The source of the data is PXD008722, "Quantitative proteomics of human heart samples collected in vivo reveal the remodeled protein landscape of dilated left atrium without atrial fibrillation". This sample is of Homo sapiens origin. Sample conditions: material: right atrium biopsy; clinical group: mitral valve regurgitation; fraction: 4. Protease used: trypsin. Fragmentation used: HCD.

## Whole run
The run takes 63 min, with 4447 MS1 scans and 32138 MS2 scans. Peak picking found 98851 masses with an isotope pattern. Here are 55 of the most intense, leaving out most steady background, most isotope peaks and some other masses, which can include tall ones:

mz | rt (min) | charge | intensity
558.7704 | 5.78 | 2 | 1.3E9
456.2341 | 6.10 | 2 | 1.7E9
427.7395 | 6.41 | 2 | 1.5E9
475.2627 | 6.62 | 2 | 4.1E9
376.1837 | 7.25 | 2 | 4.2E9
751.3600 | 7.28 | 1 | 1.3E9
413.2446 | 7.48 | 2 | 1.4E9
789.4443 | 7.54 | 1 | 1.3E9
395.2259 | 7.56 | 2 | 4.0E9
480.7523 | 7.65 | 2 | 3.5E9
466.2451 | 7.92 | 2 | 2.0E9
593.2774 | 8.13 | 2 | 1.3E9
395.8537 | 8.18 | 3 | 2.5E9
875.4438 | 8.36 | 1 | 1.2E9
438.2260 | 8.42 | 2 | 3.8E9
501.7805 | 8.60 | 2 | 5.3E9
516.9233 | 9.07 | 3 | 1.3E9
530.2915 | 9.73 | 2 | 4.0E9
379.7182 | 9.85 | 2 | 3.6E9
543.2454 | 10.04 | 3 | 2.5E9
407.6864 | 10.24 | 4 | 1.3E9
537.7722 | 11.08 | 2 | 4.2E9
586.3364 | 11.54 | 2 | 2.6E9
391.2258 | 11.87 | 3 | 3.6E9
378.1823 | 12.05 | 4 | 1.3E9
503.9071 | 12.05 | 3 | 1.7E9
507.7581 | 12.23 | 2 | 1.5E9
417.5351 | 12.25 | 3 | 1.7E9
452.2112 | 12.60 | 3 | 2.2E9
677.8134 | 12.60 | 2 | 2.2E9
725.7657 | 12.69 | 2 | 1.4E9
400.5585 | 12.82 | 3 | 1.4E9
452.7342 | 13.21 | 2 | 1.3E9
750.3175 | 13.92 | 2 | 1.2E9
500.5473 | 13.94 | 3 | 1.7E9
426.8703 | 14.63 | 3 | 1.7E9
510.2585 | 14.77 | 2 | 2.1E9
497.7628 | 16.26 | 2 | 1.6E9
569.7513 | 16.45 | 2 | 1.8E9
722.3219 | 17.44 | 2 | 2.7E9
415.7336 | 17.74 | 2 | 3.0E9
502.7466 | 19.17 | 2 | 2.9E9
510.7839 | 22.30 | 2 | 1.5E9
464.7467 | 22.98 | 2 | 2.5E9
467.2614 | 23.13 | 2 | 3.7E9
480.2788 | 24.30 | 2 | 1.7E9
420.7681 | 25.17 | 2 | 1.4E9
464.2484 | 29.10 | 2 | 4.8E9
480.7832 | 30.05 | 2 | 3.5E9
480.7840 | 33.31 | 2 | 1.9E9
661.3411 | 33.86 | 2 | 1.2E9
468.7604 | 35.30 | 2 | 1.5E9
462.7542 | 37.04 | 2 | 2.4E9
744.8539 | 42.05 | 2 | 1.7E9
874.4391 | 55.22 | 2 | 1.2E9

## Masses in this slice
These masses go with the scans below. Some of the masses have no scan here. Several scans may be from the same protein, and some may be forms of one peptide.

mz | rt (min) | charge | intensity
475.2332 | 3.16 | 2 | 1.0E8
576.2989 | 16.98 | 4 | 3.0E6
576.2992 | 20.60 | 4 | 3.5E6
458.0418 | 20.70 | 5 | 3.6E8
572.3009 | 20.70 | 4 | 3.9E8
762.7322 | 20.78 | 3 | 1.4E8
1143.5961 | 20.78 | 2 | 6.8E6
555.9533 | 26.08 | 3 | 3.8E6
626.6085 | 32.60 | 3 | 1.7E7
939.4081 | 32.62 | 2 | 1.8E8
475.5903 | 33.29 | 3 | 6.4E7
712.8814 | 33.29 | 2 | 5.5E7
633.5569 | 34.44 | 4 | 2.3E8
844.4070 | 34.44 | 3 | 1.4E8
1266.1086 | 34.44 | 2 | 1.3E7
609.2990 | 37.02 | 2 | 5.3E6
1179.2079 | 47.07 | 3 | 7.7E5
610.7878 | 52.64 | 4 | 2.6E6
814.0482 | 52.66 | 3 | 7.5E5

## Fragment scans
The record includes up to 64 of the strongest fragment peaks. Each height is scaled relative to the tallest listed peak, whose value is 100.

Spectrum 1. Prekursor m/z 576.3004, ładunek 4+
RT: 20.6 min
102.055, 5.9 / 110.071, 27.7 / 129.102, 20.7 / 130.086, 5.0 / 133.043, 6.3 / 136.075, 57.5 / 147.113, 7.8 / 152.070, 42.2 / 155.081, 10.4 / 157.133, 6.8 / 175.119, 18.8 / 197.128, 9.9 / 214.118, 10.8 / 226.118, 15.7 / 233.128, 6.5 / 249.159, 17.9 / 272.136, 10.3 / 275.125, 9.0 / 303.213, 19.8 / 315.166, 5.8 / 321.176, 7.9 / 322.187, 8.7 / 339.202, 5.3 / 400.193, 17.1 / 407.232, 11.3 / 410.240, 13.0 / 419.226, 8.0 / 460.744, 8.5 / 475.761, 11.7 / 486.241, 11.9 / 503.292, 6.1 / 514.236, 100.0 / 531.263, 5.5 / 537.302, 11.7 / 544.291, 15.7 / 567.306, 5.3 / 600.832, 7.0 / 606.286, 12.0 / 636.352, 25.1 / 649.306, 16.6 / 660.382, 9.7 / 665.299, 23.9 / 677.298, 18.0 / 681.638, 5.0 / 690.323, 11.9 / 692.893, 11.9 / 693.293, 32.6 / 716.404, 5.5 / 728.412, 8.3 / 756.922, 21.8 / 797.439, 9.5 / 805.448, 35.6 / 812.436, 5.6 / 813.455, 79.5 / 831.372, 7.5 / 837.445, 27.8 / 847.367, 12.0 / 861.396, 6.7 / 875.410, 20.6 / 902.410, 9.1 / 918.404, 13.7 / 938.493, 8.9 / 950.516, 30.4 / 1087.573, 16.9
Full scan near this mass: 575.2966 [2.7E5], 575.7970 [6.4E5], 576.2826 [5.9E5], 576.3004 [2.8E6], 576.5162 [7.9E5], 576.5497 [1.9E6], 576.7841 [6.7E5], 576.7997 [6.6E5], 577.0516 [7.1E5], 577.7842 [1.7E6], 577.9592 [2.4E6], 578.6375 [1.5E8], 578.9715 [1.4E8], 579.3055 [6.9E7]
Best match: no confident match

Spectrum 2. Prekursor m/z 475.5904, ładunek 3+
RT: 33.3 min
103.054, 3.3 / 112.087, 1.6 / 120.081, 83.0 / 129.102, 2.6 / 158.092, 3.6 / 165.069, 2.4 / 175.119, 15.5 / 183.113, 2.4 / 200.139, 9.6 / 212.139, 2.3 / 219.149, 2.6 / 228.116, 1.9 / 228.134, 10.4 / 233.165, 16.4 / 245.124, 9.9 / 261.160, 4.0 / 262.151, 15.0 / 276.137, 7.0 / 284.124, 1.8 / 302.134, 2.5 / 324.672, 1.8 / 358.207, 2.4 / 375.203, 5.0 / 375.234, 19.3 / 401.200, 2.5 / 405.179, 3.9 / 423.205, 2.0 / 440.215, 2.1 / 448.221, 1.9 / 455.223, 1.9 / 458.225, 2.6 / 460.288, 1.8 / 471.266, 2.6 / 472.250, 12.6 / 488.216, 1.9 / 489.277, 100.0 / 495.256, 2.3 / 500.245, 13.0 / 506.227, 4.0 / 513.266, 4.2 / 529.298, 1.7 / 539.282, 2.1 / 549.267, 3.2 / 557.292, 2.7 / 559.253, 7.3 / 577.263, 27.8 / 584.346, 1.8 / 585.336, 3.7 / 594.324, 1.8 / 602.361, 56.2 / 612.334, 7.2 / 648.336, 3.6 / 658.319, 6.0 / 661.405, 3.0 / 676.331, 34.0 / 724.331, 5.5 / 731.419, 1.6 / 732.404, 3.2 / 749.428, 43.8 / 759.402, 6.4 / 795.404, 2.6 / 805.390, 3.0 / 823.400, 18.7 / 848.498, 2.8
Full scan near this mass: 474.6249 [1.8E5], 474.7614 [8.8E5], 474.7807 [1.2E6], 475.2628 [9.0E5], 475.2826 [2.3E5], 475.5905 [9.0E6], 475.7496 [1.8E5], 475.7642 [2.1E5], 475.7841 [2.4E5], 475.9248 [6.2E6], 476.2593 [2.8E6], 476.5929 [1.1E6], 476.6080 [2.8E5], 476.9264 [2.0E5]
Best match: M[+15.9949]KETAVFINISR
Probability correct: 99%
Protein: Glyoxylate reductase/hydroxypyruvate reductase (GRHPR, Q9UBQ7)
Fragment ions:
112.087	immonium R-NH3
120.081	immonium F
158.092	y1-NH3
175.119	y1
200.139	internal IN-CO
212.139	b2-CH4SO
228.134	internal IN
233.165	internal FI-CO
245.124	y2-NH3
261.160	internal FI
262.151	y2
276.137	b2
284.124	internal ETA-H2O
302.134	internal ETA
358.207	y3-NH3
375.203	internal FIN
375.234	y3
401.200	internal ETAV
405.179	b3
471.266	y4-H2O
472.250	y4-NH3
488.216	b4-H2O
489.277	y4
506.227	b4
513.266	b5-CH4SO
549.267	a5
559.253	b5-H2O
577.263	b5
584.346	y5-H2O
585.336	y5-NH3
602.361	y5
612.334	b6-CH4SO
648.336	a6
658.319	b6-H2O
676.331	b6
731.419	y6-H2O
732.404	y6-NH3
749.428	y6
759.402	b7-CH4SO
795.404	a7
805.390	b7-H2O
823.400	b7
848.498	y7

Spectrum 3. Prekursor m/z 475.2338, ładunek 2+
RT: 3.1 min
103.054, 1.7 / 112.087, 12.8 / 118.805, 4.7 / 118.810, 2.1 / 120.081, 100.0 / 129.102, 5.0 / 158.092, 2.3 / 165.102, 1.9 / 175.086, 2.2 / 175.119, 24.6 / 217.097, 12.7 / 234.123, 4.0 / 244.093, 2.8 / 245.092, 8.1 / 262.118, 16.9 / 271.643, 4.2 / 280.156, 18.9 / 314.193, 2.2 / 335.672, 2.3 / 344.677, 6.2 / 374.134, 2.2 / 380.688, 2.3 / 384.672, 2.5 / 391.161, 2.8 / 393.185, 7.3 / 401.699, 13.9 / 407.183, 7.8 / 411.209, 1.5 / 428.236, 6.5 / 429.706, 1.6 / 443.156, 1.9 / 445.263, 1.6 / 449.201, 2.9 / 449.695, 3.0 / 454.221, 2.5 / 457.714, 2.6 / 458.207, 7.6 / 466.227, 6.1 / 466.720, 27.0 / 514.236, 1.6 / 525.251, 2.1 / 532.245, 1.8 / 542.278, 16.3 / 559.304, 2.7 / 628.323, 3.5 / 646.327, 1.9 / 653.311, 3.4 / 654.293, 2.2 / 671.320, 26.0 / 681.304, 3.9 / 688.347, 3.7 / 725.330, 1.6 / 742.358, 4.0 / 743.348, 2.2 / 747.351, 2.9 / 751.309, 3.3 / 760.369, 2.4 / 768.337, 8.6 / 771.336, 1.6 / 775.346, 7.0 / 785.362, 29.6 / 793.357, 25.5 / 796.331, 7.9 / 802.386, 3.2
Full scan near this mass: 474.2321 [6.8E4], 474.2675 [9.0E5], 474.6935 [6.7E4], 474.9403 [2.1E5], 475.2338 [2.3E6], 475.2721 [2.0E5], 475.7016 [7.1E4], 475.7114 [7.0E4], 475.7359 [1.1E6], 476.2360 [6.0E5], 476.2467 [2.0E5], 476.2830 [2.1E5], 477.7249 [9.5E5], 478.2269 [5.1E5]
Best match: FNENNRR
Probability correct: 98%
Protein: Galectin-3 (LGALS3, P17931)
Fragment ions:
112.087	immonium R-NH3
120.081	immonium F
158.092	y1-NH3
175.119	y1
234.123	a2
244.093	internal NE
245.092	b2-NH3
262.118	b2
271.643	y4-NH3²⁺
280.156	y4²⁺
314.193	y2-NH3
335.672	y5-H2O²⁺
344.677	y5²⁺
374.134	b3-NH3
391.161	b3
393.185	y6-NH3²⁺
401.699	y6²⁺
428.236	y3-NH3
445.263	y3
466.227	p-H2O²⁺
466.720	p-NH3²⁺
514.236	internal ENNR
542.278	y4-NH3
559.304	y4
671.320	y5-NH3
688.347	y5
747.351	a6
775.346	b6
785.362	y6-NH3
802.386	y6

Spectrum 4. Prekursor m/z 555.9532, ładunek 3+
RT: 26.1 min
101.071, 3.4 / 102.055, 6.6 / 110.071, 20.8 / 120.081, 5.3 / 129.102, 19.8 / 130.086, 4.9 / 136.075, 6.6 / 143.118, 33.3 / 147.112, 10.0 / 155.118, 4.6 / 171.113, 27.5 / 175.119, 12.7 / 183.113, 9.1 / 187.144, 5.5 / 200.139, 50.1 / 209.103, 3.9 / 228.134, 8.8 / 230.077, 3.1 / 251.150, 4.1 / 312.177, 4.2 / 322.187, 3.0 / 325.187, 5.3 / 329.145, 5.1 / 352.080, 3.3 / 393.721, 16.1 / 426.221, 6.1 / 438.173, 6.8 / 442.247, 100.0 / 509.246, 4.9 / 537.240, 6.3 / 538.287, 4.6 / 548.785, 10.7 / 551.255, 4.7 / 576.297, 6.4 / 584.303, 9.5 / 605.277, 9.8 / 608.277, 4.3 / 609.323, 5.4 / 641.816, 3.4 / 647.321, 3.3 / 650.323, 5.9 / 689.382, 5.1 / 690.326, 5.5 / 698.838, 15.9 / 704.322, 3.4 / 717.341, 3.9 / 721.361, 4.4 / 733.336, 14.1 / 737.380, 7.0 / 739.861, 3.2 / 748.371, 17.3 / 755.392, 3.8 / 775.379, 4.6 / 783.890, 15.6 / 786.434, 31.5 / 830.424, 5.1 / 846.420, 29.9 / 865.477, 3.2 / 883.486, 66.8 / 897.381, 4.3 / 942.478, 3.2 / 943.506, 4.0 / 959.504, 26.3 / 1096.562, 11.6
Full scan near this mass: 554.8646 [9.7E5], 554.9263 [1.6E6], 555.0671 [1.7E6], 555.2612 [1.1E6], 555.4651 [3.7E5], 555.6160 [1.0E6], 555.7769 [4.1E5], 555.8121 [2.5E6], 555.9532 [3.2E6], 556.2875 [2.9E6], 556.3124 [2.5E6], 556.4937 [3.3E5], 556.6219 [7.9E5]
Best match: none found

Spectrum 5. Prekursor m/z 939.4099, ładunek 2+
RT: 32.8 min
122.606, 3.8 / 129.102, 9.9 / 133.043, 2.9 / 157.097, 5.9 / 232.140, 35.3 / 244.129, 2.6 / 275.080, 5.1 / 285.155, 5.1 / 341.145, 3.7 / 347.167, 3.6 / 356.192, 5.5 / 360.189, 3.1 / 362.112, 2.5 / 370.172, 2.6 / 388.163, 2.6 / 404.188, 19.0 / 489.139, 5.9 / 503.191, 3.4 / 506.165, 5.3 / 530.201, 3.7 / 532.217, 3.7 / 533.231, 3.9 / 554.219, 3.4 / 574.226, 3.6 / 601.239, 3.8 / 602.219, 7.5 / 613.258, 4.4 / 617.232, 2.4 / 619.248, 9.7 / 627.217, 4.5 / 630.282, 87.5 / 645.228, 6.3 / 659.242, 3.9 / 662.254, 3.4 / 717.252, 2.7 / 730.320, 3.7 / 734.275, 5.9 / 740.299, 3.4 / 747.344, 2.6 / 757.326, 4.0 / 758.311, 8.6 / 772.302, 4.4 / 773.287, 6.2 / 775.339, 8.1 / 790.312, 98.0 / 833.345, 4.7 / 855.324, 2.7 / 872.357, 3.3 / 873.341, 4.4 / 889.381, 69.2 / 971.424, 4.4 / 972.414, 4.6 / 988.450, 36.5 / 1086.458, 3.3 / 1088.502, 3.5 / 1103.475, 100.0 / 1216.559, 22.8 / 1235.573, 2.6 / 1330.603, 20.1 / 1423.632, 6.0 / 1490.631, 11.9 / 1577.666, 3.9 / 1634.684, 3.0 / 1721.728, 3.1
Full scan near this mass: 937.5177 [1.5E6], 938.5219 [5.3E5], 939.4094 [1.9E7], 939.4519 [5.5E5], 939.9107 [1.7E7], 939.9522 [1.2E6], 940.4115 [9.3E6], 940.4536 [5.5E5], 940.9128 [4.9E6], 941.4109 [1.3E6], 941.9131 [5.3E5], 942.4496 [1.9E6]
Best match: GVSGSC[+57.0215]NIDVVC[+57.0215]PEGDGR
Probability correct: 99%
Protein: Protease 1 (P15636, Achromobacter lyticus), a common contaminant
Fragment ions:
129.102	a2
133.043	immonium C(cam)
157.097	b2
232.140	y2
244.129	b3
275.080	internal C[+57.0215]N
347.167	y3
362.112	internal SC[+57.0215]N
370.172	b5-H2O
388.163	internal C[+57.0215]NI
404.188	y4
503.191	internal C[+57.0215]NID
530.201	b6-H2O
533.231	y5
613.258	y6-NH3
630.282	y6
645.228	b7-NH3
662.254	b7
747.344	a8
757.326	b8-H2O
758.311	b8-NH3
772.302	y7-H2O
773.287	y7-NH3
775.339	b8
790.312	y7
872.357	b9-H2O
873.341	b9-NH3
889.381	y8
971.424	b10-H2O
972.414	b10-NH3
988.450	y9
1086.458	y10-NH3
1088.502	b11
1103.475	y10
1216.559	y11
1330.603	y12
1490.631	y13
1577.666	y14
1634.684	y15
1721.728	y16

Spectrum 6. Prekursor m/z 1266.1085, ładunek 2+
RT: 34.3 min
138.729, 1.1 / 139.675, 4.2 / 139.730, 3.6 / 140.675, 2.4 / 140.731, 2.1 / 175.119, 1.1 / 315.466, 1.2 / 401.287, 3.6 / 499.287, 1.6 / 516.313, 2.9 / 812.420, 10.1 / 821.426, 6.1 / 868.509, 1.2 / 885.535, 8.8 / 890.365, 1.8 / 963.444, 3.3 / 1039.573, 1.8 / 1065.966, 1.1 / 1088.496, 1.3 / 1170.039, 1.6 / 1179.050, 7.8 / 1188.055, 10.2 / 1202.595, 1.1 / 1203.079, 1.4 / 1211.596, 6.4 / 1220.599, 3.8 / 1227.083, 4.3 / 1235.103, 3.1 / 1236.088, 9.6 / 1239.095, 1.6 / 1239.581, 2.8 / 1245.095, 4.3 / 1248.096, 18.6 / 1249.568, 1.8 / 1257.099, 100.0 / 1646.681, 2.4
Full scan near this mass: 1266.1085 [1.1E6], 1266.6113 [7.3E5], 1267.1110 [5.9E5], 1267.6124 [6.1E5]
Best match: GVSGSC[+57.0215]NIDVVC[+57.0215]PEGDGRRDIIR
Probability correct: 90%
Protein: Protease 1 (P15636, Achromobacter lyticus), a common contaminant
Fragment ions:
175.119	y1
401.287	y3
499.287	y4-NH3
516.313	y4
812.420	y14-H2O²⁺
821.426	y14²⁺
868.509	y7-NH3
885.535	y7
890.365	b9
1039.573	y9-H2O
1065.966	b20²⁺
1088.496	b11
1170.039	b22-H2O²⁺
1179.050	b22²⁺
1188.055	y21²⁺
1257.099	p-H2O²⁺
1646.681	b16

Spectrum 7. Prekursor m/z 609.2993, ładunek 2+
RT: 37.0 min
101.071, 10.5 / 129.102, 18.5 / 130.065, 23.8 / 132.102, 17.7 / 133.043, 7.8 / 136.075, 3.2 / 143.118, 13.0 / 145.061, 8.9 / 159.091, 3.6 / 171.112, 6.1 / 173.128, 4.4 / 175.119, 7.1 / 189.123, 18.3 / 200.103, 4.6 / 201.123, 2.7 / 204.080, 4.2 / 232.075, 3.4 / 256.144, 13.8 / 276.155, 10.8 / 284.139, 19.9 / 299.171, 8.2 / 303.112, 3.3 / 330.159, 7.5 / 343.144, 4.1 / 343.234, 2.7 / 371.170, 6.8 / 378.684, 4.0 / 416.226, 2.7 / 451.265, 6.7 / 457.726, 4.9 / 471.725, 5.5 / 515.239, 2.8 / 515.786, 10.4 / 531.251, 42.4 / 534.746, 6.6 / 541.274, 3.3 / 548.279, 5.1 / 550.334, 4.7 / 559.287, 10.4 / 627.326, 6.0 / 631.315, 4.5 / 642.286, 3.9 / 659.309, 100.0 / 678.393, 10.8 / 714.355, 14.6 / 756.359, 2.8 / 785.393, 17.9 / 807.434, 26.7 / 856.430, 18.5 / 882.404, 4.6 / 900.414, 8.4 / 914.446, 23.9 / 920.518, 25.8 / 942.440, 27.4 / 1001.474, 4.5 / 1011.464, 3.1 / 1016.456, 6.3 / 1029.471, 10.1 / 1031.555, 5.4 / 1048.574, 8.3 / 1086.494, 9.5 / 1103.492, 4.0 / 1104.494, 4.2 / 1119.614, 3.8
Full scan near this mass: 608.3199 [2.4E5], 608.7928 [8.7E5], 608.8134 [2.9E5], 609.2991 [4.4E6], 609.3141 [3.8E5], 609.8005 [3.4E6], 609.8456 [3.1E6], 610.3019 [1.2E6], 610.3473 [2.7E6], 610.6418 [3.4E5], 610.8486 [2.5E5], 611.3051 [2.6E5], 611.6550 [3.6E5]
Best match: RTASDQPWSGL
Probability correct: 99%
Protein: Isoform Short of Spectrin beta chain, non-erythrocytic 1 (SPTBN1, Q01082-2) (or a close relative)
Fragment ions:
101.071	immonium Q
132.102	y1
145.061	internal SG
159.091	immonium W
189.123	y2
256.144	internal PW-CO
276.155	y3
284.139	internal PW
330.159	b6²⁺
371.170	internal PWS
378.684	b7²⁺
416.226	b4
471.725	b8²⁺
515.239	b9²⁺
531.251	b5
534.746	b10-H2O²⁺
541.274	y5-H2O
559.287	y5
631.315	a6
642.286	b6-NH3
659.309	b6
756.359	b7
914.446	a8
942.440	b8
1001.474	a9
1011.464	b9-H2O
1029.471	b9
1086.494	b10
Probable co-eluting peptide: VAQLEQVYIR (2+), giving b2 171.112, y1 175.119, b3 299.171, y3 451.265, y4 550.334, y5 678.393, y6 807.434, y7 920.518, y8 1048.574, y9 1119.614

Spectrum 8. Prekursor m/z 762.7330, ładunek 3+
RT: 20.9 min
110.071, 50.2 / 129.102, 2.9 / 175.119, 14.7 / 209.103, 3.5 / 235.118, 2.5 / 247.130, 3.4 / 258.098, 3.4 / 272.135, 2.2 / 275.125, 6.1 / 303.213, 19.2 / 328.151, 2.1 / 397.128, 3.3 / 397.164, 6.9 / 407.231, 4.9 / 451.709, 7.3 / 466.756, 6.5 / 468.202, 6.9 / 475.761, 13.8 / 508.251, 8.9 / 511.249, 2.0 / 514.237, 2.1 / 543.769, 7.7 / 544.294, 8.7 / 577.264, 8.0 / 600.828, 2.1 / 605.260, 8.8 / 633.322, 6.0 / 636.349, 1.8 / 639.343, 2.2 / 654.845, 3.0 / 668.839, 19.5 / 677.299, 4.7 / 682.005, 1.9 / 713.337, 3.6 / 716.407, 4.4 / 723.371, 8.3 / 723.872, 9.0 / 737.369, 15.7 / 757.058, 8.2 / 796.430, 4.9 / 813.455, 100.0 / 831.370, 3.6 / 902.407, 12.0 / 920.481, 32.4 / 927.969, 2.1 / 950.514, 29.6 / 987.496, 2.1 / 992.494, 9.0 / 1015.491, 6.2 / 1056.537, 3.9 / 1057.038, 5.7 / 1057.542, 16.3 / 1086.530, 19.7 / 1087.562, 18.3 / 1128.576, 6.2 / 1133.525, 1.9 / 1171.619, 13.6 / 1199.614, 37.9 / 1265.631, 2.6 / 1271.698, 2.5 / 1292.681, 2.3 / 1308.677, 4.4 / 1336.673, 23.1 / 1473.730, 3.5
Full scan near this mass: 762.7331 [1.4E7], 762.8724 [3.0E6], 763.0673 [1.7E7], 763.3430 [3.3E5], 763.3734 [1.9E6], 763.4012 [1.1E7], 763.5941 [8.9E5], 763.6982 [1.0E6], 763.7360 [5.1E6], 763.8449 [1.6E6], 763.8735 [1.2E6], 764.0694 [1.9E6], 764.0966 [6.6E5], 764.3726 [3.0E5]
Best match: RDQNYPGAIAIHHPNVAEKR
Probability correct: 99%
Protein: Protease 1 (P15636, Achromobacter lyticus), a common contaminant
Fragment ions:
110.071	immonium H
175.119	y1
235.118	internal HP
247.130	internal HH-CO
272.135	b2
275.125	internal HH
303.213	y2
407.231	y7²⁺
451.709	b8²⁺
466.756	y8-H2O²⁺
475.761	y8²⁺
508.251	b9²⁺
511.249	internal PNVAE
514.237	b4
543.769	b10²⁺
544.294	y9²⁺
600.828	y10²⁺
636.349	y11²⁺
639.343	internal PNVAEK
668.839	b12²⁺
677.299	b5
716.407	y6
737.369	b13²⁺
757.058	p-NH3³⁺
796.430	y7-NH3
813.455	y7
831.370	b7
902.407	b8
927.969	b17²⁺
950.514	y8
987.496	a9
992.494	b18²⁺
1015.491	b9
1056.537	b19²⁺
1057.038	y19-NH3²⁺
1086.530	b10
1171.619	a11
1199.614	b11
1271.698	y11
1308.677	a12
1336.673	b12
1473.730	b13
Probable co-eluting peptide: VC[+57.0215]HAHPTLSEAFR (2+), giving b3 397.164, b4 468.202, b5 605.260, y8 920.481, y9 1057.542, y10 1128.576, y11 1265.631

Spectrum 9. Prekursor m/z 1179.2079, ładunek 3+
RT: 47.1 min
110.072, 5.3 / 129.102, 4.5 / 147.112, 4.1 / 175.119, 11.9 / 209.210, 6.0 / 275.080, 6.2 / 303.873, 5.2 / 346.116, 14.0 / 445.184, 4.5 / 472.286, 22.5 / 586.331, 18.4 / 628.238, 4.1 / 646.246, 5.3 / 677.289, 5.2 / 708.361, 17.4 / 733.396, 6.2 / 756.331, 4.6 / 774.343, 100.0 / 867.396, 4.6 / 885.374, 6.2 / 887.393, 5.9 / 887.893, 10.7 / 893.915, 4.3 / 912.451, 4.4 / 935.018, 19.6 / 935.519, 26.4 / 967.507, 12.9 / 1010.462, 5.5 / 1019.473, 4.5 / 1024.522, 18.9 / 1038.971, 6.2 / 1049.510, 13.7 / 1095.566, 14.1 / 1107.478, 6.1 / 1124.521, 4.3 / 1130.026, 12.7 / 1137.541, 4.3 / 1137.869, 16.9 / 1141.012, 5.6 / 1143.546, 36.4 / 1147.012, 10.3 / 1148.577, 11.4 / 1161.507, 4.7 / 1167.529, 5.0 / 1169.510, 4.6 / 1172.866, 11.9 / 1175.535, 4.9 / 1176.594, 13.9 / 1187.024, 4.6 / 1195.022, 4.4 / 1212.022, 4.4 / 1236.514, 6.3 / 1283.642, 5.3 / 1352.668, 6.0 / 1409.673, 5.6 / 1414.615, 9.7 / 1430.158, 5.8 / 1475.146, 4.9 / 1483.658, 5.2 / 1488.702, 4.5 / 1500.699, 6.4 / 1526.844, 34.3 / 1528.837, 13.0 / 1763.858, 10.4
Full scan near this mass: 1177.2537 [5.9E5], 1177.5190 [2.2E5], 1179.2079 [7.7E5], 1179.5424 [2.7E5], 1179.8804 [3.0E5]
Best match: GLTEGLHGFHVH[+15.9949]EFGDNTAGC[+57.0215]TSAGPHFNPLSR
Probability correct: 35%
Protein: Superoxide dismutase [Cu-Zn] (SOD1, P00441), if the peptide is right
Fragment ions:
110.072	immonium H
175.119	y1
472.286	y4
586.331	y5
708.361	b7
733.396	y6
893.915	y17²⁺
912.451	b9
967.507	y8
1024.522	y9
1049.510	b10
1095.566	y10
1148.577	b11
1212.022	b23-H2O²⁺
1283.642	y12
1414.615	y26²⁺
1483.658	y14-NH3
1500.699	y14

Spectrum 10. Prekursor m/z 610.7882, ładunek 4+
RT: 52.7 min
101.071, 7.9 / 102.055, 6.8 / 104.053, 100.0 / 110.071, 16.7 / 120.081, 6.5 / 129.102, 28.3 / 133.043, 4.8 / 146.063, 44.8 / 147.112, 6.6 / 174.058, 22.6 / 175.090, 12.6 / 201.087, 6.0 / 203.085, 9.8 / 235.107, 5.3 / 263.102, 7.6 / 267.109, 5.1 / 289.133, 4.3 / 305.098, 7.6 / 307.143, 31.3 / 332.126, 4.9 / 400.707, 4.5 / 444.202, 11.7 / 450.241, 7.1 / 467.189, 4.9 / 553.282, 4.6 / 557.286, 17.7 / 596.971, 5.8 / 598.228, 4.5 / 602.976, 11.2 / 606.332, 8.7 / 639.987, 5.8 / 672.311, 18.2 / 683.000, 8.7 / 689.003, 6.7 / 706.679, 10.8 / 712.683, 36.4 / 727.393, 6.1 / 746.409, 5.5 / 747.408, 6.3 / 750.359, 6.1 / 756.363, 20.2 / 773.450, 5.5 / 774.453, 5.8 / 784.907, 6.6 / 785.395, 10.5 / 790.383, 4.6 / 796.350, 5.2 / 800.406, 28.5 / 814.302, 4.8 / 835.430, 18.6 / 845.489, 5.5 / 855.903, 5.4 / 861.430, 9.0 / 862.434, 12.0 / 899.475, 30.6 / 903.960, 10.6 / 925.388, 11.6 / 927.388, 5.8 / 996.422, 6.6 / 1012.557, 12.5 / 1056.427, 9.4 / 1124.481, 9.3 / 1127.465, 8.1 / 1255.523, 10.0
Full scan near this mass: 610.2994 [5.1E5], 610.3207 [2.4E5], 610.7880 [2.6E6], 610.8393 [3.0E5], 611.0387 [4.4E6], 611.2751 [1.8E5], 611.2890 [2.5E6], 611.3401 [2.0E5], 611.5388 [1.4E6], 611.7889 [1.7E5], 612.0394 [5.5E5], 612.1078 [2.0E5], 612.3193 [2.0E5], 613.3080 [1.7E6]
Best match: [+42.0106]-MMAEEHTDLEAQIVKDIHC[+57.0215]K
Probability correct: 99%
Protein: Caveolin-3 (CAV3, P56539)
Fragment ions:
101.071	immonium Q
102.055	immonium E
104.053	immonium M
110.071	immonium H
129.102	y1-H2O
133.043	immonium C(cam)
146.063	a1
147.112	y1
174.058	b1
175.090	internal MA-CO
201.087	internal AE
203.085	internal MA
267.109	internal EH
289.133	y2-H2O
305.098	b2
307.143	y2
332.126	internal MAE
400.707	y6²⁺
444.202	y3
450.241	y7²⁺
467.189	internal AEEH
557.286	y4
602.976	y15³⁺
606.332	y10²⁺
672.311	y5
689.003	y17³⁺
712.683	y18³⁺
727.393	y12²⁺
756.363	y19³⁺
784.907	y13²⁺
800.406	y6
835.430	y14²⁺
899.475	y7
903.960	y15²⁺
1012.557	y8

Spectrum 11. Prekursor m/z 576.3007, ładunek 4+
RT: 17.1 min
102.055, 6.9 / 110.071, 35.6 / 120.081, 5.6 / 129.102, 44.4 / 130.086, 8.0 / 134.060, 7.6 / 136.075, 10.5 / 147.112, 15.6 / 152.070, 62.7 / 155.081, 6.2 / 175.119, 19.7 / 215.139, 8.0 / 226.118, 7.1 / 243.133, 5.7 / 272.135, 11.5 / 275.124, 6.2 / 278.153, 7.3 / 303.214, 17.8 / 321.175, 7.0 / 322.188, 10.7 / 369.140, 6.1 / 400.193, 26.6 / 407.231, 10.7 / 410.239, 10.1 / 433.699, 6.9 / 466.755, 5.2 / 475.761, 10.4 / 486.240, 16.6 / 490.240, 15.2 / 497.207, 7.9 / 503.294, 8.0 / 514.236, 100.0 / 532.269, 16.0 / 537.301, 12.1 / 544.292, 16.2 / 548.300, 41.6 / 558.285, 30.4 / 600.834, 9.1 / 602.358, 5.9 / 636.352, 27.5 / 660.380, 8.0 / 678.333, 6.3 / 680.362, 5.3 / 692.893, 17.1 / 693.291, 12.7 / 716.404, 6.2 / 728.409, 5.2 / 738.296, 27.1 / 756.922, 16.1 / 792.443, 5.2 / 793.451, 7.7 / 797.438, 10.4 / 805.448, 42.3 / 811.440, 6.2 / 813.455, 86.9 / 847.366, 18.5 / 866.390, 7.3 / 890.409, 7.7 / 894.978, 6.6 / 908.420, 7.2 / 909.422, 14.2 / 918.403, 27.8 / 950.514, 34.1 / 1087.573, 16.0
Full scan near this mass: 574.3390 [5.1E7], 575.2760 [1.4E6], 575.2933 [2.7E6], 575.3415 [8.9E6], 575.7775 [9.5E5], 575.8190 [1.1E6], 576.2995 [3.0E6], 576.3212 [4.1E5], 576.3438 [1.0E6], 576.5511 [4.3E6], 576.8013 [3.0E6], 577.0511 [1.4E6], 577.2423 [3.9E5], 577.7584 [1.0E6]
Best match: not identified

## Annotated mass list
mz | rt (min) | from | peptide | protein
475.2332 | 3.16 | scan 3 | FNENNRR | LGALS3
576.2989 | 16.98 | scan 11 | unknown | -
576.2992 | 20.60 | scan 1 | unknown | -
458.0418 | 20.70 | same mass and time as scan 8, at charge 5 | RDQNYPGAIAIHHPNVAEKR | Protease 1 (P15636) of Achromobacter lyticus, a contaminant
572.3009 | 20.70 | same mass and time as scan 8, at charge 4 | RDQNYPGAIAIHHPNVAEKR | Protease 1 (P15636) of Achromobacter lyticus, a contaminant
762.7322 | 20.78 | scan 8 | RDQNYPGAIAIHHPNVAEKR | Protease 1 (P15636) of Achromobacter lyticus, a contaminant
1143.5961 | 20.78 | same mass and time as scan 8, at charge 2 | RDQNYPGAIAIHHPNVAEKR | Protease 1 (P15636) of Achromobacter lyticus, a contaminant
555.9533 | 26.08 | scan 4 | unknown | -
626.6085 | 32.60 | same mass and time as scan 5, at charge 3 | GVSGSC[+57.0215]NIDVVC[+57.0215]PEGDGR | Protease 1 (P15636) of Achromobacter lyticus, a contaminant
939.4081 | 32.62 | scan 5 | GVSGSC[+57.0215]NIDVVC[+57.0215]PEGDGR | Protease 1 (P15636) of Achromobacter lyticus, a contaminant
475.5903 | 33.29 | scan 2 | M[+15.9949]KETAVFINISR | GRHPR
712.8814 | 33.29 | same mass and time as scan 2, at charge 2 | M[+15.9949]KETAVFINISR | GRHPR
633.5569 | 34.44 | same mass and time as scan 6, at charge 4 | GVSGSC[+57.0215]NIDVVC[+57.0215]PEGDGRRDIIR | Protease 1 (P15636) of Achromobacter lyticus, a contaminant
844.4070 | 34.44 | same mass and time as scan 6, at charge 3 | GVSGSC[+57.0215]NIDVVC[+57.0215]PEGDGRRDIIR | Protease 1 (P15636) of Achromobacter lyticus, a contaminant
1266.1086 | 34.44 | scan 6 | GVSGSC[+57.0215]NIDVVC[+57.0215]PEGDGRRDIIR | Protease 1 (P15636) of Achromobacter lyticus, a contaminant
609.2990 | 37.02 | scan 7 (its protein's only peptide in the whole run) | RTASDQPWSGL | SPTBN1 (or a close relative) (rests on one peptide)
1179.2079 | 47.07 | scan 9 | GLTEGLHGFHVH[+15.9949]EFGDNTAGC[+57.0215]TSAGPHFNPLSR (only a guess) | SOD1, if the peptide is right
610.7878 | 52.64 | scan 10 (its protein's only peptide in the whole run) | [+42.0106]-MMAEEHTDLEAQIVKDIHC[+57.0215]K | CAV3 (rests on one peptide)
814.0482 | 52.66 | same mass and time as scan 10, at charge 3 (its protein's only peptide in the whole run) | [+42.0106]-MMAEEHTDLEAQIVKDIHC[+57.0215]K | CAV3 (rests on one peptide)

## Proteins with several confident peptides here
- Scans 5, 6 and 8: 3 peptides of Protease 1 (P15636, Achromobacter lyticus), a common contaminant. These scans cover residues 206-228 and 342-361 of its 653 residues.